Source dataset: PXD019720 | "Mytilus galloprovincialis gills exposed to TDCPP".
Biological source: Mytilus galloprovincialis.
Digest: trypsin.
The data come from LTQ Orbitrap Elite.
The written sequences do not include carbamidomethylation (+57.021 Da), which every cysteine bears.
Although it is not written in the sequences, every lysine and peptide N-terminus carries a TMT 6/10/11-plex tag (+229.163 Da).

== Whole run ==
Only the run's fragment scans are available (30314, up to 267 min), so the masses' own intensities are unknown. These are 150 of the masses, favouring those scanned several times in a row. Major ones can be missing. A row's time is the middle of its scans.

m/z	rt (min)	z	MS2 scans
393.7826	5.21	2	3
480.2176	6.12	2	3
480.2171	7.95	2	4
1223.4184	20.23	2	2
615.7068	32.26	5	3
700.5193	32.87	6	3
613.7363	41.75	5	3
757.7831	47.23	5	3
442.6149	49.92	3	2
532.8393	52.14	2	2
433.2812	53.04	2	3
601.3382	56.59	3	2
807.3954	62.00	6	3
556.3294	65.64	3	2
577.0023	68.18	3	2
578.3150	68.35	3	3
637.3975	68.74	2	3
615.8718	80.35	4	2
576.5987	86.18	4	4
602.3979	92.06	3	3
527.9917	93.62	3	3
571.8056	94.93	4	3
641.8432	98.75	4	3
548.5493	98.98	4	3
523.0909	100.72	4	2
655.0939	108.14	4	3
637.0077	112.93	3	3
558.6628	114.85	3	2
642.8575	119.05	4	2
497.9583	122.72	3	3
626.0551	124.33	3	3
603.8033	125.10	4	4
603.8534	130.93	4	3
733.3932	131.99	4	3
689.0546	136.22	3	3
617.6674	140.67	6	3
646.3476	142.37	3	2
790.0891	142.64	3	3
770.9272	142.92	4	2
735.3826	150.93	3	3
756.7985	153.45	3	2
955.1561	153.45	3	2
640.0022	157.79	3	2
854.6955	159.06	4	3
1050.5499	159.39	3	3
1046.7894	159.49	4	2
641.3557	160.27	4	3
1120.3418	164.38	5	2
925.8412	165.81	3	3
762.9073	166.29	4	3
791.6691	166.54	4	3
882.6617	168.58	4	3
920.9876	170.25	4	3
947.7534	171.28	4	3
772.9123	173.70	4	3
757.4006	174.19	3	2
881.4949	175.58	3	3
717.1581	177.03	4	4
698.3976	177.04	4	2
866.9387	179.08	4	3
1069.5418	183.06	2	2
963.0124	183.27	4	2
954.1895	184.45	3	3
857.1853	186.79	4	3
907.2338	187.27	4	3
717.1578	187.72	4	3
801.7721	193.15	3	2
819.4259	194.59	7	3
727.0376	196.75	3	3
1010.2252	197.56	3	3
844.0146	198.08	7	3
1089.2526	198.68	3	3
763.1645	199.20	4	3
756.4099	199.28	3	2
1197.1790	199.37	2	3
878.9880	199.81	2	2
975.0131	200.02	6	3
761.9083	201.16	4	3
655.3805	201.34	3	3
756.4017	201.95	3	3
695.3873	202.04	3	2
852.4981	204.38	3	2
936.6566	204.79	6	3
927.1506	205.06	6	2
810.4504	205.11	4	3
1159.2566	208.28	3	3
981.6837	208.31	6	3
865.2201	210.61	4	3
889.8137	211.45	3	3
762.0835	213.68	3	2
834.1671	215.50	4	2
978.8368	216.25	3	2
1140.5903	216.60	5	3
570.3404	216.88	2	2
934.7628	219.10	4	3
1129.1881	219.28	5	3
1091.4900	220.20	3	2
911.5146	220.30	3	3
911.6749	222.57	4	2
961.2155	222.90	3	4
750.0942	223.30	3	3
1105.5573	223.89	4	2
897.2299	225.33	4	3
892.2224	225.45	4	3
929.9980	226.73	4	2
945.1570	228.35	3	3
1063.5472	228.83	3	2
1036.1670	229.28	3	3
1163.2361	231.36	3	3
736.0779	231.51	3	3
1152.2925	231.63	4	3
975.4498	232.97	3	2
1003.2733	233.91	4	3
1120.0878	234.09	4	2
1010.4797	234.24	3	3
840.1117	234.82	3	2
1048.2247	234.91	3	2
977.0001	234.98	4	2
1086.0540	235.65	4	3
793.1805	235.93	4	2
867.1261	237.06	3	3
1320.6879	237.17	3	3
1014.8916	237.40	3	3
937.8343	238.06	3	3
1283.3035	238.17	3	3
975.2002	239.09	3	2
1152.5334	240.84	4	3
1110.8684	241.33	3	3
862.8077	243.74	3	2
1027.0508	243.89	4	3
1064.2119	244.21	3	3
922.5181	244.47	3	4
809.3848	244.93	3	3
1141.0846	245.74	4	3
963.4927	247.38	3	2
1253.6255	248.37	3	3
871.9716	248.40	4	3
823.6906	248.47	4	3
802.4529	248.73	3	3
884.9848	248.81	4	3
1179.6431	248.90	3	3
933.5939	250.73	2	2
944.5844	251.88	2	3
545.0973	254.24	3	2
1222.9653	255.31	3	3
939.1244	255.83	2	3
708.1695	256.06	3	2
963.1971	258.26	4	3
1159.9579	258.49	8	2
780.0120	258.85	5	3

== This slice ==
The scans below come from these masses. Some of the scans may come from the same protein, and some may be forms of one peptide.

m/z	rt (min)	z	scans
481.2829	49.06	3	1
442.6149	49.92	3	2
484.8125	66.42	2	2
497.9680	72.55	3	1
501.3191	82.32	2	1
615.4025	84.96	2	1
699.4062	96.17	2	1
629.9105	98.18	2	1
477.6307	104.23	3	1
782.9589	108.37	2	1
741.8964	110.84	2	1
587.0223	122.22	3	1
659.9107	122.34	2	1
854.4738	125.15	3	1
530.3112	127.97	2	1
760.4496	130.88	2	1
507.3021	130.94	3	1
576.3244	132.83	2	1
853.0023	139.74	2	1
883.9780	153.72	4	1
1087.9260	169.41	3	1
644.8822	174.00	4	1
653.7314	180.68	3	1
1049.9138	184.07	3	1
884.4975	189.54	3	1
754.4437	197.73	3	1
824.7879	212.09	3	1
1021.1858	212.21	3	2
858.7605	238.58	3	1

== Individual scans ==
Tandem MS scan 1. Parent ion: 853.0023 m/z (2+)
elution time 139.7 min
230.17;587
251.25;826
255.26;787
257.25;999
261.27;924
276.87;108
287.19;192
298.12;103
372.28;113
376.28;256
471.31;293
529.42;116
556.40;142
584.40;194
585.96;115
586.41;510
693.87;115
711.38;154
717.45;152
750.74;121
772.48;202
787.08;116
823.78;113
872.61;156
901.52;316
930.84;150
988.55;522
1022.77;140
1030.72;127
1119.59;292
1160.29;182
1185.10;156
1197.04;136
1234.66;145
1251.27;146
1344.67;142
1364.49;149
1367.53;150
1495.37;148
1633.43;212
Likeliest peptide: GLALSTESMPIK (prob. 0.99)
Fragment ions: 230.17 is intact tag, 287.19 is b1, 372.28 is a2, 376.28 is y1, 471.31 is b3, 556.40 is a4, 584.40 is b4, 586.41 is y3, 717.45 is y4, 772.48 is b6, 901.52 is b7, 988.55 is b8, 1119.59 is b9

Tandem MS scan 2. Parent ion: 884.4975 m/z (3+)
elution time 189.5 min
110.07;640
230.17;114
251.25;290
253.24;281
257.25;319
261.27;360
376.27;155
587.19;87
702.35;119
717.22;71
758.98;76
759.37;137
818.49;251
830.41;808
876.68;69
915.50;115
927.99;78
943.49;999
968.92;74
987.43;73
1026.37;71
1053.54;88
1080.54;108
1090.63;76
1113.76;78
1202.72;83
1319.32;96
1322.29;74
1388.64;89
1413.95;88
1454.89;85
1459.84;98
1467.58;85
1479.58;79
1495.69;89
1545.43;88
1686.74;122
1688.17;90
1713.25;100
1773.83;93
Likeliest peptide: LEDDGAIHIANALASLNTNLK (prob. 0.90)
Fragment ions: 110.07 is imm(H), 230.17 is intact tag, 376.27 is y1, 702.35 is b4, 759.37 is b5, 818.49 is y5, 830.41 is b6, 915.50 is a7, 943.49 is b7, 1080.54 is b8, 1202.72 is y9

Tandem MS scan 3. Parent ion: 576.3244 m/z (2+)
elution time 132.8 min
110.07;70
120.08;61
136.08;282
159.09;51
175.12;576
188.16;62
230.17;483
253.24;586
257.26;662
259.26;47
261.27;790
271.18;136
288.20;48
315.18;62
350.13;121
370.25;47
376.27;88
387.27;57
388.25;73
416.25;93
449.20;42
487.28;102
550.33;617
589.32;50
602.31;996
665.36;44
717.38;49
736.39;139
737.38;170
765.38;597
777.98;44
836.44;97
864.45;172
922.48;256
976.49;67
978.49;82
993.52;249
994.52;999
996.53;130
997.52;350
Likeliest peptide: WADYVIR (prob. 0.99)
Fragment ions: 136.08 is imm(Y), 159.09 is imm(W), 175.12 is y1, 230.17 is intact tag, 271.18 is y2-NH3, 288.20 is y2, 350.13 is int ADY, 370.25 is y3-NH3, 387.27 is y3, 388.25 is a1, 416.25 is b1, 449.20 is int ADYV, 487.28 is b2, 550.33 is y4, 602.31 is b3, 665.36 is y5, 736.39 is y6, 737.38 is a4, 765.38 is b4, 836.44 is a5, 864.45 is b5

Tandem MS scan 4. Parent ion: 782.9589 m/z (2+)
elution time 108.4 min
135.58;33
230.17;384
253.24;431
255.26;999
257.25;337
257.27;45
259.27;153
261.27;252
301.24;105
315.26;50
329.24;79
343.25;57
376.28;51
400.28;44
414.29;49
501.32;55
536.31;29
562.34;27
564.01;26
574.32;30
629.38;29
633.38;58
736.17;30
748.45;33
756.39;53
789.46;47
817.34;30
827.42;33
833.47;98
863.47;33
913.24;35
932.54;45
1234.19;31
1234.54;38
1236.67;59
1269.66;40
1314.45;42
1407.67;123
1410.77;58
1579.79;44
Likeliest peptide: VATQFGVAEGK (prob. 0.99)
Fragment ions: 230.17 is intact tag, 301.24 is a1, 329.24 is b1, 376.28 is y1, 400.28 is b2, 501.32 is b3, 562.34 is y3, 574.32 is y9-H2O++, 629.38 is b4, 633.38 is y4, 789.46 is y6, 833.47 is b6, 932.54 is b7, 1236.67 is y10

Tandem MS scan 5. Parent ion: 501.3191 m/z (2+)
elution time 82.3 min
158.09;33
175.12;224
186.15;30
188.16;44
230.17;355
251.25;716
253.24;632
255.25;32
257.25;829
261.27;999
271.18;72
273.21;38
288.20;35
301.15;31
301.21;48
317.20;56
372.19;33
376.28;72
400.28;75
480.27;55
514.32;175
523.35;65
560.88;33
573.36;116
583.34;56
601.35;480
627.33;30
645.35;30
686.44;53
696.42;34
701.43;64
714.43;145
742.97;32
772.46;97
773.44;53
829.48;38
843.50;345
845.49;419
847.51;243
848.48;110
Likeliest peptide: AVNSILR (prob. 0.98)
Fragment ions: 158.09 is y1-NH3, 175.12 is y1, 230.17 is intact tag, 271.18 is y2-NH3, 273.21 is a1, 288.20 is y2, 301.15 is int VNS, 301.21 is b1, 400.28 is b2, 514.32 is b3, 573.36 is a4, 583.34 is b4-H2O, 601.35 is b4, 686.44 is a5, 696.42 is b5-H2O, 701.43 is y6, 714.43 is b5

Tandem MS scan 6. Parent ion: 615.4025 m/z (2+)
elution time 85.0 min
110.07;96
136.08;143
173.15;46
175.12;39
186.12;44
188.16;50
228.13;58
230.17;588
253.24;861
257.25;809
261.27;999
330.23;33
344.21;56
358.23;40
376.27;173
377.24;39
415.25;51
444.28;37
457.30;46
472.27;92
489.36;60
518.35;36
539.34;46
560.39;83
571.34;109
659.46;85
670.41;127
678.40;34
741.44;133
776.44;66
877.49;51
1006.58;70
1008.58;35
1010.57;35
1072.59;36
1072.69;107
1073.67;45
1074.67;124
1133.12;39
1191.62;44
Likeliest peptide: NQVVAIK (prob. 0.90)
Fragment ions: 230.17 is intact tag, 330.23 is y4++, 344.21 is b1, 376.27 is y1, 444.28 is a2, 472.27 is b2, 489.36 is y2, 560.39 is y3, 571.34 is b3, 659.46 is y4, 670.41 is b4, 741.44 is b5

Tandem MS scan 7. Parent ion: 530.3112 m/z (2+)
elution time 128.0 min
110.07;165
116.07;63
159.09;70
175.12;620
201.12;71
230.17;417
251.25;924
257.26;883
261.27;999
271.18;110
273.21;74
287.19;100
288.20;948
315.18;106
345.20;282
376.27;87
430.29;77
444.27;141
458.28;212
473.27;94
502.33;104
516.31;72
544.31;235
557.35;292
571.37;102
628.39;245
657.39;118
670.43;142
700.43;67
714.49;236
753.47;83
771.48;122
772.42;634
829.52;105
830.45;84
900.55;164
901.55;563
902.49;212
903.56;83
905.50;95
Likeliest peptide: GWALDIR (prob. 0.85)
Fragment ions: 159.09 is imm(W), 175.12 is y1, 230.17 is intact tag, 271.18 is y2-NH3, 287.19 is b1, 288.20 is y2, 473.27 is b2, 516.31 is y4, 544.31 is b3, 657.39 is b4, 772.42 is b5

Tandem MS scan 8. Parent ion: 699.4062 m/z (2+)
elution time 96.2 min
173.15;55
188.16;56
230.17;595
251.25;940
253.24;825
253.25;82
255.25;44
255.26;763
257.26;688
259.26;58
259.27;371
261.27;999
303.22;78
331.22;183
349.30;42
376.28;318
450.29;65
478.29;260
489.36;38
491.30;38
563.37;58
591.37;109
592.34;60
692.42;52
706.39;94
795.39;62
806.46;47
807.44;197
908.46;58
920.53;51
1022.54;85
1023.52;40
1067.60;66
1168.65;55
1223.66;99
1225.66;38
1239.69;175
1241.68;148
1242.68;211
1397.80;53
Likeliest peptide: TFITNTDK (prob. 0.99)
Fragment ions: 230.17 is intact tag, 303.22 is a1, 331.22 is b1, 376.28 is y1, 450.29 is a2, 478.29 is b2, 491.30 is y2, 563.37 is a3, 591.37 is b3, 692.42 is b4, 706.39 is y4, 806.46 is b5, 807.44 is y5, 1022.54 is b7, 1067.60 is y7, 1397.80 is prec

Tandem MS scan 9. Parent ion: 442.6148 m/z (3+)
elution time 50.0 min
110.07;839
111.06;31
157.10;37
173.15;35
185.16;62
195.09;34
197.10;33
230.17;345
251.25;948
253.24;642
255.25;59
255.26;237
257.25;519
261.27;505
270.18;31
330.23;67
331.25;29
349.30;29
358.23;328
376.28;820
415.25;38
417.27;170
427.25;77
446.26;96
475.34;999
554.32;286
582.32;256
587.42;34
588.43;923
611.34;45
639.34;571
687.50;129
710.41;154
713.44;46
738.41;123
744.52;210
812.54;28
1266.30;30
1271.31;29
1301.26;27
Likeliest peptide: NGHTVIVK (prob. 0.65)
Fragment ions: 110.07 is imm(H), 195.09 is int GH, 230.17 is intact tag, 376.28 is y1, 475.34 is y2, 588.43 is y3, 611.34 is a4, 639.34 is b4, 687.50 is y4, 710.41 is a5, 738.41 is b5

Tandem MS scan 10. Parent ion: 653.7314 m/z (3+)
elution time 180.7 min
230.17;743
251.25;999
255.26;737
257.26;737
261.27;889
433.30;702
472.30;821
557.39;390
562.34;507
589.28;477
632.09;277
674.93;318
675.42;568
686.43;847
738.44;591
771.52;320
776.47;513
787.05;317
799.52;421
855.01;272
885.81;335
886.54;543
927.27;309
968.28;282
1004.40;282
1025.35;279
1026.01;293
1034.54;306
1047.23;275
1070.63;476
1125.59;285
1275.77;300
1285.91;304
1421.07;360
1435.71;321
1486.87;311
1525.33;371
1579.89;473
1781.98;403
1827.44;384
Likeliest peptide: LTLELSPSITLEGK (prob. 0.99)
Fragment ions: 230.17 is intact tag, 433.30 is y2, 557.39 is b3, 562.34 is y3, 675.42 is y4, 686.43 is b4, 771.52 is a5, 776.47 is y5, 799.52 is b5, 886.54 is b6, 1070.63 is b8

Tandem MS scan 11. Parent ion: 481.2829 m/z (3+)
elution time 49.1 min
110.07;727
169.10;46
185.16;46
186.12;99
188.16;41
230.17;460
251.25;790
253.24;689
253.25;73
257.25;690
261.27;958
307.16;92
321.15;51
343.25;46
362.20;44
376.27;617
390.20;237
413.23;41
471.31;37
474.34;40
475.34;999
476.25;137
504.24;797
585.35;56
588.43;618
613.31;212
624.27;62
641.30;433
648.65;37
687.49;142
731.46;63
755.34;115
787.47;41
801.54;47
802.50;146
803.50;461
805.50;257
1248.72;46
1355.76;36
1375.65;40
Likeliest peptide: CNHNVIVK (prob. 0.99)
Fragment ions: 110.07 is imm(H), 230.17 is intact tag, 321.15 is b3++, 362.20 is a1, 376.27 is y1, 390.20 is b1, 475.34 is y2, 476.25 is a2, 504.24 is b2, 588.43 is y3, 613.31 is a3, 624.27 is b3-NH3, 641.30 is b3, 687.49 is y4, 755.34 is b4, 801.54 is y5

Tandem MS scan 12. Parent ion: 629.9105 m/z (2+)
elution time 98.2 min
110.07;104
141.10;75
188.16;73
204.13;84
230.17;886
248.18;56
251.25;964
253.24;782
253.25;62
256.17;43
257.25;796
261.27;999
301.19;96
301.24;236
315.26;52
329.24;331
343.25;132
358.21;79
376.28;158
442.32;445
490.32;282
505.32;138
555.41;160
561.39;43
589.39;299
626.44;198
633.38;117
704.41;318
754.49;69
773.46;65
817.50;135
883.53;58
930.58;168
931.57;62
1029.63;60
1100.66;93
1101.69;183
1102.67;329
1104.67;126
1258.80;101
Likeliest peptide: VLIAQEK (prob. 0.99)
Fragment ions: 230.17 is intact tag, 301.24 is a1, 329.24 is b1, 376.28 is y1, 442.32 is b2, 505.32 is y2, 555.41 is b3, 626.44 is b4, 633.38 is y3, 704.41 is y4, 817.50 is y5, 930.58 is y6

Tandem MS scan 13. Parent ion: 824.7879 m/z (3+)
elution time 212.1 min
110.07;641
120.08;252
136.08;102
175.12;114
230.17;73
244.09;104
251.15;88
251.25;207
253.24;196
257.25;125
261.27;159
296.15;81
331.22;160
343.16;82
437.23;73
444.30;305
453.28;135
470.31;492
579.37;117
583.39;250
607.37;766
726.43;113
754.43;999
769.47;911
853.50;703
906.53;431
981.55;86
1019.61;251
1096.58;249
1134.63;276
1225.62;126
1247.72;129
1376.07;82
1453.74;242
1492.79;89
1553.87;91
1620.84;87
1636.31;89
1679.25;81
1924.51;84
Likeliest peptide: TLYFVQDELDLHWIPVVR (prob. 0.99)
Fragment ions: 110.07 is imm(H), 120.08 is imm(F), 136.08 is imm(Y), 175.12 is y1, 230.17 is intact tag, 244.09 is int QD, 251.15 is int LH, 331.22 is b1, 343.16 is int VQD, 437.23 is int LHW, 444.30 is b2, 453.28 is y4-NH3, 470.31 is y4, 579.37 is a3, 583.39 is y5, 607.37 is b3, 726.43 is a4, 754.43 is b4, 769.47 is y6, 853.50 is b5, 906.53 is y7, 981.55 is b6, 1019.61 is y8, 1096.58 is b7, 1134.63 is y9, 1225.62 is b8, 1247.72 is y10, 1453.74 is b10

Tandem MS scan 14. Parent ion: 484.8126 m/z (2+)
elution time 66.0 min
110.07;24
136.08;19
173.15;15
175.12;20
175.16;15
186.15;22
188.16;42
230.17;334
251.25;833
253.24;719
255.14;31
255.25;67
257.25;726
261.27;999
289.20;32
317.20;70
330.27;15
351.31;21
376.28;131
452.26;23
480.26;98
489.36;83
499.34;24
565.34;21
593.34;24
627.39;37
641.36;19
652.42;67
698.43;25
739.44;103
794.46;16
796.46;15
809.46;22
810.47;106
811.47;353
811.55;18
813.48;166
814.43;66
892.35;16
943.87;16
Likeliest peptide: no reliable match

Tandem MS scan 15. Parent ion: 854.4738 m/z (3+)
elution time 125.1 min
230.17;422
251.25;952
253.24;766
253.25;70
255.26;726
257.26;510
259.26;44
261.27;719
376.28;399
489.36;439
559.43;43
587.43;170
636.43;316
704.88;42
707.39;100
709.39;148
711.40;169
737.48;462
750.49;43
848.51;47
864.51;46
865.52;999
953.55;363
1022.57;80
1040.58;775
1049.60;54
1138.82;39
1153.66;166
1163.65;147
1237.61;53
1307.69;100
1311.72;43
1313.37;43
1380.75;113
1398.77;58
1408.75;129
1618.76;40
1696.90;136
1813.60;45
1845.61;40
Likeliest peptide: KYDPSNSGTISSETFLK (prob. 0.99)
Fragment ions: 230.17 is intact tag, 376.28 is y1, 489.36 is y2, 559.43 is a1, 587.43 is b1, 636.43 is y3, 704.88 is b9++, 737.48 is y4, 750.49 is b2, 865.52 is b3, 953.55 is y6, 1022.57 is y7-H2O, 1040.58 is y7, 1049.60 is b5, 1153.66 is y8, 1163.65 is b6, 1307.69 is b8, 1380.75 is y11-H2O, 1398.77 is y11, 1408.75 is b9, 1696.90 is y14

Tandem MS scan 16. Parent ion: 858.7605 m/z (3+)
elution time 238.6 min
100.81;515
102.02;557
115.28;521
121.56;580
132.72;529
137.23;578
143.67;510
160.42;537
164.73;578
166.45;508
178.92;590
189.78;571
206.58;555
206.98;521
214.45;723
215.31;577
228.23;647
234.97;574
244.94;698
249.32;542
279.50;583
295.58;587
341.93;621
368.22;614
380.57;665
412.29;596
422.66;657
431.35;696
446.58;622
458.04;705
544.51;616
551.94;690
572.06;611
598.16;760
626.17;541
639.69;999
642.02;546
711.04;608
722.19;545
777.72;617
Likeliest peptide: none found

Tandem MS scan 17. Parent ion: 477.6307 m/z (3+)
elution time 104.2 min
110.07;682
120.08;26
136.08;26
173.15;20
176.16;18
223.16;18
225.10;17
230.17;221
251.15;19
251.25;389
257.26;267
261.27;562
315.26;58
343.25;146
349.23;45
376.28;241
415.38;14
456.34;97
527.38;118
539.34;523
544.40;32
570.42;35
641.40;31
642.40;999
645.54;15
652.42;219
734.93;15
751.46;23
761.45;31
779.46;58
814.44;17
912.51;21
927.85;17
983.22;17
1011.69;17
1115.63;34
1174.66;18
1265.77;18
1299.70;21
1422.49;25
Likeliest peptide: IIADHLYK (prob. 0.99)
Fragment ions: 110.07 is imm(H), 136.08 is imm(Y), 223.16 is int HL-CO, 230.17 is intact tag, 251.15 is int HL, 315.26 is a1, 343.25 is b1, 376.28 is y1, 456.34 is b2, 527.38 is b3, 539.34 is y2, 642.40 is b4, 652.42 is y3, 751.46 is a5, 761.45 is b5-H2O, 779.46 is b5

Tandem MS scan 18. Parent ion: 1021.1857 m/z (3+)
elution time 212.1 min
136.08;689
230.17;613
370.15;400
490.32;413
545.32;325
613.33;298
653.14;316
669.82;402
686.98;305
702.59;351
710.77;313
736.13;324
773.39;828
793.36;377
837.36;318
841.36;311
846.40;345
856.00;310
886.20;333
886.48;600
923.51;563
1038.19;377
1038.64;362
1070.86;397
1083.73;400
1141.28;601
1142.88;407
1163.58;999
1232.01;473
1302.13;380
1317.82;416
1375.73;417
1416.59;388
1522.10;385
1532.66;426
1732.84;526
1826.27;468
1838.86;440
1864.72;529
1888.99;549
Likeliest peptide: ISN[Deamidated]GGNIYNIVYNWGNEGYNVNK (prob. 0.85)
Fragment ions: 136.08 is imm(Y), 230.17 is intact tag, 490.32 is y2, 545.32 is b3, 773.39 is b6, 886.48 is b7, 923.51 is y6, 1163.58 is b9, 1375.73 is b11

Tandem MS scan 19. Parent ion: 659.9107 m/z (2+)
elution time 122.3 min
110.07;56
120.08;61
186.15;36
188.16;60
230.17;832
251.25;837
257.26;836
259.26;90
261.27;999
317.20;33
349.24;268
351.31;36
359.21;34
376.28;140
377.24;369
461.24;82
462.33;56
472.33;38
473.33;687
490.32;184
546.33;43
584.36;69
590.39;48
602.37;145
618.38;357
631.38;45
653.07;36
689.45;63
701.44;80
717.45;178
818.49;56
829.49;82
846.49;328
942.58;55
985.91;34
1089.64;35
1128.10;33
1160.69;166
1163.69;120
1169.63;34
Likeliest peptide: FLQVEPK (prob. 0.99)
Fragment ions: 120.08 is imm(F), 230.17 is intact tag, 349.24 is a1, 376.28 is y1, 377.24 is b1, 462.33 is a2, 473.33 is y2, 490.32 is b2, 584.36 is y3-H2O, 590.39 is a3, 602.37 is y3, 618.38 is b3, 689.45 is a4, 701.44 is y4, 717.45 is b4, 818.49 is a5, 829.49 is y5, 846.49 is b5, 942.58 is y6

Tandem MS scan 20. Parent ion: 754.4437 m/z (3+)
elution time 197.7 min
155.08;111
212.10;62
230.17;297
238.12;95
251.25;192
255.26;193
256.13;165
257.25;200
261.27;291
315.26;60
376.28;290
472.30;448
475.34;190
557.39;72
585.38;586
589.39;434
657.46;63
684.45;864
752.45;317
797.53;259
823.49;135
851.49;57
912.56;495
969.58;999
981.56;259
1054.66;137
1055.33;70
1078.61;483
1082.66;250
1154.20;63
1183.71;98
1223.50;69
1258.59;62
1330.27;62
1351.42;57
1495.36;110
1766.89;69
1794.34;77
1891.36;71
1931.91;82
Likeliest peptide: IEIVLDGLTPGTAYNVK (prob. 0.99)
Fragment ions: 155.08 is int PG, 230.17 is intact tag, 238.12 is int TPG-H2O, 256.13 is int TPG, 315.26 is a1, 376.28 is y1, 472.30 is b2, 475.34 is y2, 557.39 is a3, 585.38 is b3, 589.39 is y3, 684.45 is b4, 752.45 is y4, 797.53 is b5, 823.49 is y5, 912.56 is b6, 969.58 is b7, 981.56 is y7, 1054.66 is a8, 1078.61 is y8, 1082.66 is b8, 1183.71 is b9

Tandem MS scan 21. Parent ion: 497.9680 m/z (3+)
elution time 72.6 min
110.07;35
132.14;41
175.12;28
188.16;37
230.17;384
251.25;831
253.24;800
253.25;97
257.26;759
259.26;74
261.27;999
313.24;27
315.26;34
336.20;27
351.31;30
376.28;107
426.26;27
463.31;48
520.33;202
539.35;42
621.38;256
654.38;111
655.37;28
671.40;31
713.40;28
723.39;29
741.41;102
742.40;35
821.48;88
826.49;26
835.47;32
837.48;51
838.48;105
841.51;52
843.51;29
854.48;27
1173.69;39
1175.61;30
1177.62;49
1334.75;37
Likeliest peptide: GRLDSITGSK (prob. 0.99)
Fragment ions: 230.17 is intact tag, 336.20 is b4++, 376.28 is y1, 426.26 is b2-NH3, 463.31 is y2, 520.33 is y3, 539.35 is b3-NH3, 621.38 is y4, 654.38 is b4-NH3, 671.40 is b4, 741.41 is b5-NH3

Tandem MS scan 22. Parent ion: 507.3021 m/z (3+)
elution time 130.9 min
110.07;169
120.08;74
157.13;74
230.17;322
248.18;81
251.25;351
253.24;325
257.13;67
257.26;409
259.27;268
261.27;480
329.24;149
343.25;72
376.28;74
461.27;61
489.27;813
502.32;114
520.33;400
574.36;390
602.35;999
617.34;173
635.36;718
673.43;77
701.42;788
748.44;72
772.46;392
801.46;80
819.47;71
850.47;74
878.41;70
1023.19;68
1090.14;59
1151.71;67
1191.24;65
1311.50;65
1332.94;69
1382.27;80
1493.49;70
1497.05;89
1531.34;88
Likeliest peptide: VCLVAIDGSK (prob. 0.99)
Fragment ions: 230.17 is intact tag, 329.24 is b1, 376.28 is y1, 461.27 is a2, 489.27 is b2, 502.32 is y3-H2O, 520.33 is y3, 574.36 is a3, 602.35 is b3, 617.34 is y4-H2O, 635.36 is y4, 673.43 is a4, 701.42 is b4, 748.44 is y5, 772.46 is b5, 801.46 is y6-H2O, 819.47 is y6

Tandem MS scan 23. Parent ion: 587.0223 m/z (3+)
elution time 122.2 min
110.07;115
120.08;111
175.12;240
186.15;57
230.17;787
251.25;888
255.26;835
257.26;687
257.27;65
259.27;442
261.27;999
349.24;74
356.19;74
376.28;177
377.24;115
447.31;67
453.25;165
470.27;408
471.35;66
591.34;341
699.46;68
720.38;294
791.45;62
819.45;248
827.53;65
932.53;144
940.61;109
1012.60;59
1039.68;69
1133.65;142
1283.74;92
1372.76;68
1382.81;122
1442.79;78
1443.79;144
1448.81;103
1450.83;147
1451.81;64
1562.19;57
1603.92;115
Likeliest peptide: FVDEVLKPPTR (prob. 0.99)
Fragment ions: 120.08 is imm(F), 175.12 is y1, 230.17 is intact tag, 349.24 is a1, 356.19 is y3-NH3, 377.24 is b1, 453.25 is y4-NH3, 470.27 is y4, 591.34 is b3, 699.46 is int EVLK, 720.38 is b4, 791.45 is a5, 819.45 is b5, 827.53 is y5, 932.53 is b6, 940.61 is y6, 1039.68 is y7, 1283.74 is y9, 1382.81 is y10

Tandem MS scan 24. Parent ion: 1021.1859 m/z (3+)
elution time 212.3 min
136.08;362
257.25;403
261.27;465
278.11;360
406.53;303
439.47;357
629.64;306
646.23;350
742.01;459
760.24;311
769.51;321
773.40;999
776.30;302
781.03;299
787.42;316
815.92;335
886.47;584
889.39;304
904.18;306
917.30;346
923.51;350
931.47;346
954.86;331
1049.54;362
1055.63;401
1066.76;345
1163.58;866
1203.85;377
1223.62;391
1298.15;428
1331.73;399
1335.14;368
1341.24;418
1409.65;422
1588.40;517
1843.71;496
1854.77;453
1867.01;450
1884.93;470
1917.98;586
Same precursor as scan 18 and at about the same time. Recurring here: that scan's b6, b7, b9 and y6.
Likeliest peptide: ISN[Deamidated]GGNIYNIVYNWGNEGYNVNK (prob. 0.65) or ISNGGN[Deamidated]IYNIVYNWGNEGYNVNK (prob. 0.15)
Fragment ions (first sequence): 136.08 is imm(Y), 773.40 is b6, 886.47 is b7, 923.51 is y6, 1049.54 is b8, 1163.58 is b9, 1223.62 is y9

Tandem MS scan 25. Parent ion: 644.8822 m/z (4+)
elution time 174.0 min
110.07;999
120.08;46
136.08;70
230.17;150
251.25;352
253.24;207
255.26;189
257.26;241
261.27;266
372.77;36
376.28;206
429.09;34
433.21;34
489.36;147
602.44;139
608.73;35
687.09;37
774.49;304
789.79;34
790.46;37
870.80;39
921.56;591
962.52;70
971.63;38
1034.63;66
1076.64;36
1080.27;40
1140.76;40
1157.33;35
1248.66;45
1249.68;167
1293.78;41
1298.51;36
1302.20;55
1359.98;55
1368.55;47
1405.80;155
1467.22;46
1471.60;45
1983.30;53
Likeliest peptide: GKDVLYVGDHIFGDILK (prob. 0.99)
Fragment ions: 110.07 is imm(H), 120.08 is imm(F), 136.08 is imm(Y), 230.17 is intact tag, 376.28 is y1, 433.21 is int IFGD, 489.36 is y2, 602.44 is y3, 774.49 is y5, 921.56 is y6, 971.63 is b5

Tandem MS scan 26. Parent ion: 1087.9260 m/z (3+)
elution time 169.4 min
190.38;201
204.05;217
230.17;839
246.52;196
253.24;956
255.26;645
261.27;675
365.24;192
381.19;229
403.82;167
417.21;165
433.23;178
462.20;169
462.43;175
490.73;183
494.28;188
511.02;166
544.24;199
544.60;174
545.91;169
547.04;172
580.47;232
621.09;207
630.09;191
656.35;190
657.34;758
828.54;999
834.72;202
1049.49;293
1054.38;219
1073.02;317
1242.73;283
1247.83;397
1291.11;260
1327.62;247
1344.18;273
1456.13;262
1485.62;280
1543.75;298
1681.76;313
Likeliest peptide: YTYPQTESQEYGWITKPLIEK (prob. 0.60)
Fragment ions: 230.17 is intact tag, 365.24 is a1, 494.28 is b2, 657.34 is b3, 828.54 is y5, 1327.62 is b9

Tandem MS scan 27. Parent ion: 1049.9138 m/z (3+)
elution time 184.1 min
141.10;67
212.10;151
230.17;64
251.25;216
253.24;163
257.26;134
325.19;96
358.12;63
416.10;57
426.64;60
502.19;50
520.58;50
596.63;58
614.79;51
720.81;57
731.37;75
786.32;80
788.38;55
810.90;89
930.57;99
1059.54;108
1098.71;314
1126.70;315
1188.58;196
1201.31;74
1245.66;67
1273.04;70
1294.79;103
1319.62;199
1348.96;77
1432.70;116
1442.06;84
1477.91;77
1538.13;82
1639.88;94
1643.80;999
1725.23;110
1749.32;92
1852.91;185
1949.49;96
Likeliest peptide: KQGTGPVPAPIPNIMEELVQTQADR (prob. 0.90)
Fragment ions: 212.10 is int PN, 230.17 is intact tag, 325.19 is int IPN, 930.57 is b5, 1059.54 is y9, 1126.70 is b7, 1188.58 is y10, 1294.79 is b9, 1319.62 is y11, 1432.70 is y12, 1643.80 is y14

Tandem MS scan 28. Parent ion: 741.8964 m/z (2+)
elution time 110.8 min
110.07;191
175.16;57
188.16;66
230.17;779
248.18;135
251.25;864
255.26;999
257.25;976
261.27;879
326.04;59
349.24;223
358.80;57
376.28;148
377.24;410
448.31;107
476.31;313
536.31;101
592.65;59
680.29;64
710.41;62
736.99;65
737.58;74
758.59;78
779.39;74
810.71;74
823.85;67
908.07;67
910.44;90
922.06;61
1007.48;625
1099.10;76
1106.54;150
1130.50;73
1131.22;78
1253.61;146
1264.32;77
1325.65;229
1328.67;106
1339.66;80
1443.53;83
Likeliest peptide: FVPMENCK (prob. 0.99)
Fragment ions: 230.17 is intact tag, 349.24 is a1, 376.28 is y1, 377.24 is b1, 448.31 is a2, 476.31 is b2, 536.31 is y2, 779.39 is y4, 910.44 is y5, 1007.48 is y6, 1106.54 is y7

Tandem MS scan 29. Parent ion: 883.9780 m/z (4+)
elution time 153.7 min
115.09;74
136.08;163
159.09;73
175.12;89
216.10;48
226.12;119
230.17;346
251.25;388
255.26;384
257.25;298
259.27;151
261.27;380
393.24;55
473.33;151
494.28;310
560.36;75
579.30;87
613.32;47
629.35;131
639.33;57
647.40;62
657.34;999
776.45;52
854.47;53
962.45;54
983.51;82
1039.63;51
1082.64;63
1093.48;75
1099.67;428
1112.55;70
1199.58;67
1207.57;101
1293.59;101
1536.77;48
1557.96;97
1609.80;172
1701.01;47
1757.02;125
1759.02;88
Likeliest peptide: YTYPQTESQEYGWITKPLIEKDR (prob. 0.99)
Fragment ions: 136.08 is imm(Y), 159.09 is imm(W), 175.12 is y1, 216.10 is int SQ, 226.12 is int PQ, 230.17 is intact tag, 393.24 is b1, 494.28 is b2, 629.35 is a3, 639.33 is b3-H2O, 647.40 is y3, 657.34 is b3, 776.45 is y4, 983.51 is b6, 1082.64 is y7-NH3, 1099.67 is y7, 1112.55 is b7, 1199.58 is b8, 1557.96 is y9
Likely interfering peptide: FSDGYYMLSPK/2 at m/z 883.47, with 473.33 is y2, 560.36 is y3, 579.30 is b3, 962.45 is b6, 1093.48 is b7, 1293.59 is b9

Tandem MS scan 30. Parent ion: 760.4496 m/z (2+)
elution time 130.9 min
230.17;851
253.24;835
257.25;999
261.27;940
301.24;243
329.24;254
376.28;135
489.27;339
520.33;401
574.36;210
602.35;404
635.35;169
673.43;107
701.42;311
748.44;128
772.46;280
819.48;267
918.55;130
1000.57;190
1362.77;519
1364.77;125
Same neutral mass as scan 22, in a different charge state and at about the same time. Shared peaks include that scan's b3, b4, b5, y1, y3, y4, y5 and y6.
Likeliest peptide: VCLVAIDGSK (prob. 0.99)
Fragment ions: 230.17 is intact tag, 301.24 is a1, 329.24 is b1, 376.28 is y1, 489.27 is b2, 520.33 is y3, 574.36 is a3, 602.35 is b3, 635.35 is y4, 673.43 is a4, 701.42 is b4, 748.44 is y5, 772.46 is b5, 819.48 is y6, 918.55 is y7, 1000.57 is b7

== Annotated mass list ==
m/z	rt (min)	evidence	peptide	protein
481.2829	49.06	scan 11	CNHNVIVK	SCP domain-containing protein (A0A8B6ETA0)
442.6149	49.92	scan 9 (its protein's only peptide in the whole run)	NGHTVIVK (uncertain)	Novel STAND NTPase 3 domain-containing protein (A0A8B6DJ80), if the peptide is right (rests on one peptide)
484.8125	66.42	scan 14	unknown	-
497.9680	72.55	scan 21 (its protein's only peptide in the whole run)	GRLDSITGSK	Phosphoinositide-3-kinase, regulatory subunit (A0A8B6DN75) (rests on one peptide)
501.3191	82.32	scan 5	AVNSILR	Eukaryotic translation initiation factor 2 subunit 1 (A0A8B6DKW8)
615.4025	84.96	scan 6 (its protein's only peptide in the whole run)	NQVVAIK	Tyrosine-protein kinase (A0A8B6GCL8) (rests on one peptide)
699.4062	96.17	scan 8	TFITNTDK	EF-hand domain-containing protein (A0A8B6BEK1)
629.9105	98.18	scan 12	VLIAQEK	DNA-directed RNA polymerase subunit beta (A0A8B6GVB7)
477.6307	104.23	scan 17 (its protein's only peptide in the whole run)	IIADHLYK	Torsin (A0A8B6F5U3) (rests on one peptide)
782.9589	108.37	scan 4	VATQFGVAEGK	ATP synthase-coupling factor 6, mitochondrial (A0A8B6GBE6)
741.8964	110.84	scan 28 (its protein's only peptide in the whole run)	FVPMENCK	Uncharacterized protein (A0A8B6E213) (rests on one peptide)
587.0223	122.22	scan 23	FVDEVLKPPTR	EF-hand domain-containing protein (A0A8B6BEK1)
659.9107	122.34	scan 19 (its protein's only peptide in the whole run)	FLQVEPK	Electron transfer flavoprotein-ubiquinone oxidoreductase (A0A8B6G5N5) (rests on one peptide)
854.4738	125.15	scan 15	KYDPSNSGTISSETFLK	EF-hand domain-containing protein (A0A8B6BEK1)
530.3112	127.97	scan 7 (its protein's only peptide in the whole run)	GWALDIR	Uncharacterized protein (A0A8B6FGW0) (rests on one peptide)
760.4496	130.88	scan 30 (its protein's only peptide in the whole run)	VCLVAIDGSK	UspA domain-containing protein (A0A8B6DM95) (rests on one peptide)
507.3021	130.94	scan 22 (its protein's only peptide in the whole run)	VCLVAIDGSK	UspA domain-containing protein (A0A8B6DM95) (rests on one peptide)
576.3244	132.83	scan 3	WADYVIR	SCP domain-containing protein (A0A8B6ETA0)
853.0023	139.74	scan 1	GLALSTESMPIK	Eukaryotic translation initiation factor 2 subunit 1 (A0A8B6DKW8)
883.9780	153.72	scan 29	YTYPQTESQEYGWITKPLIEKDR	Protein FAM183A (A0A8B6HMQ7)
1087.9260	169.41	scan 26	YTYPQTESQEYGWITKPLIEK (uncertain)	Protein FAM183A (A0A8B6HMQ7), if the peptide is right
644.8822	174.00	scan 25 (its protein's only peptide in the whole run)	GKDVLYVGDHIFGDILK	5'-nucleotidase (A0A8B6C013) (rests on one peptide)
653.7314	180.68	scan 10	LTLELSPSITLEGK	Tripartite motif-containing protein 2/3 (A0A8B6EQ81)
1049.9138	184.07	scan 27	KQGTGPVPAPIPNIMEELVQTQADR	EF-hand domain-containing protein (A0A8B6BEK1)
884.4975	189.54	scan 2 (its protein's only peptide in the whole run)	LEDDGAIHIANALASLNTNLK	Leucine-rich repeat-containing protein 34 (A0A8B6E320) (rests on one peptide)
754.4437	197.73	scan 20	IEIVLDGLTPGTAYNVK	Neural cell adhesion molecule (A0A8B6EEA4)
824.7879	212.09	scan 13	TLYFVQDELDLHWIPVVR	phosphoglycerate mutase (2,3-diphosphoglycerate-dependent) (A0A8B6FA55)
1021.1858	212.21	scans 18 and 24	ISN[Deamidated]GGNIYNIVYNWGNEGYNVNK	SCP domain-containing protein (A0A8B6ETA0)
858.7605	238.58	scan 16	unknown	-

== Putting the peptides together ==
- Scans 1 and 5: 2 peptides of Eukaryotic translation initiation factor 2 subunit 1 (MGAL_10B055447, A0A8B6DKW8). These scans cover residues 106-112 and 232-243 of its 346 residues.
- Scans 3, 11, 18 and 24: 3 peptides of SCP domain-containing protein (MGAL_10B089594, A0A8B6ETA0). These scans cover residues 400-406, 424-446 and 461-468 of its 494 residues.
- Scans 8, 15, 23 and 27: 4 peptides of EF-hand domain-containing protein (MGAL_10B044847, A0A8B6BEK1). These scans cover residues 311-327, 587-611, 690-697 and 932-942 of its 948 residues.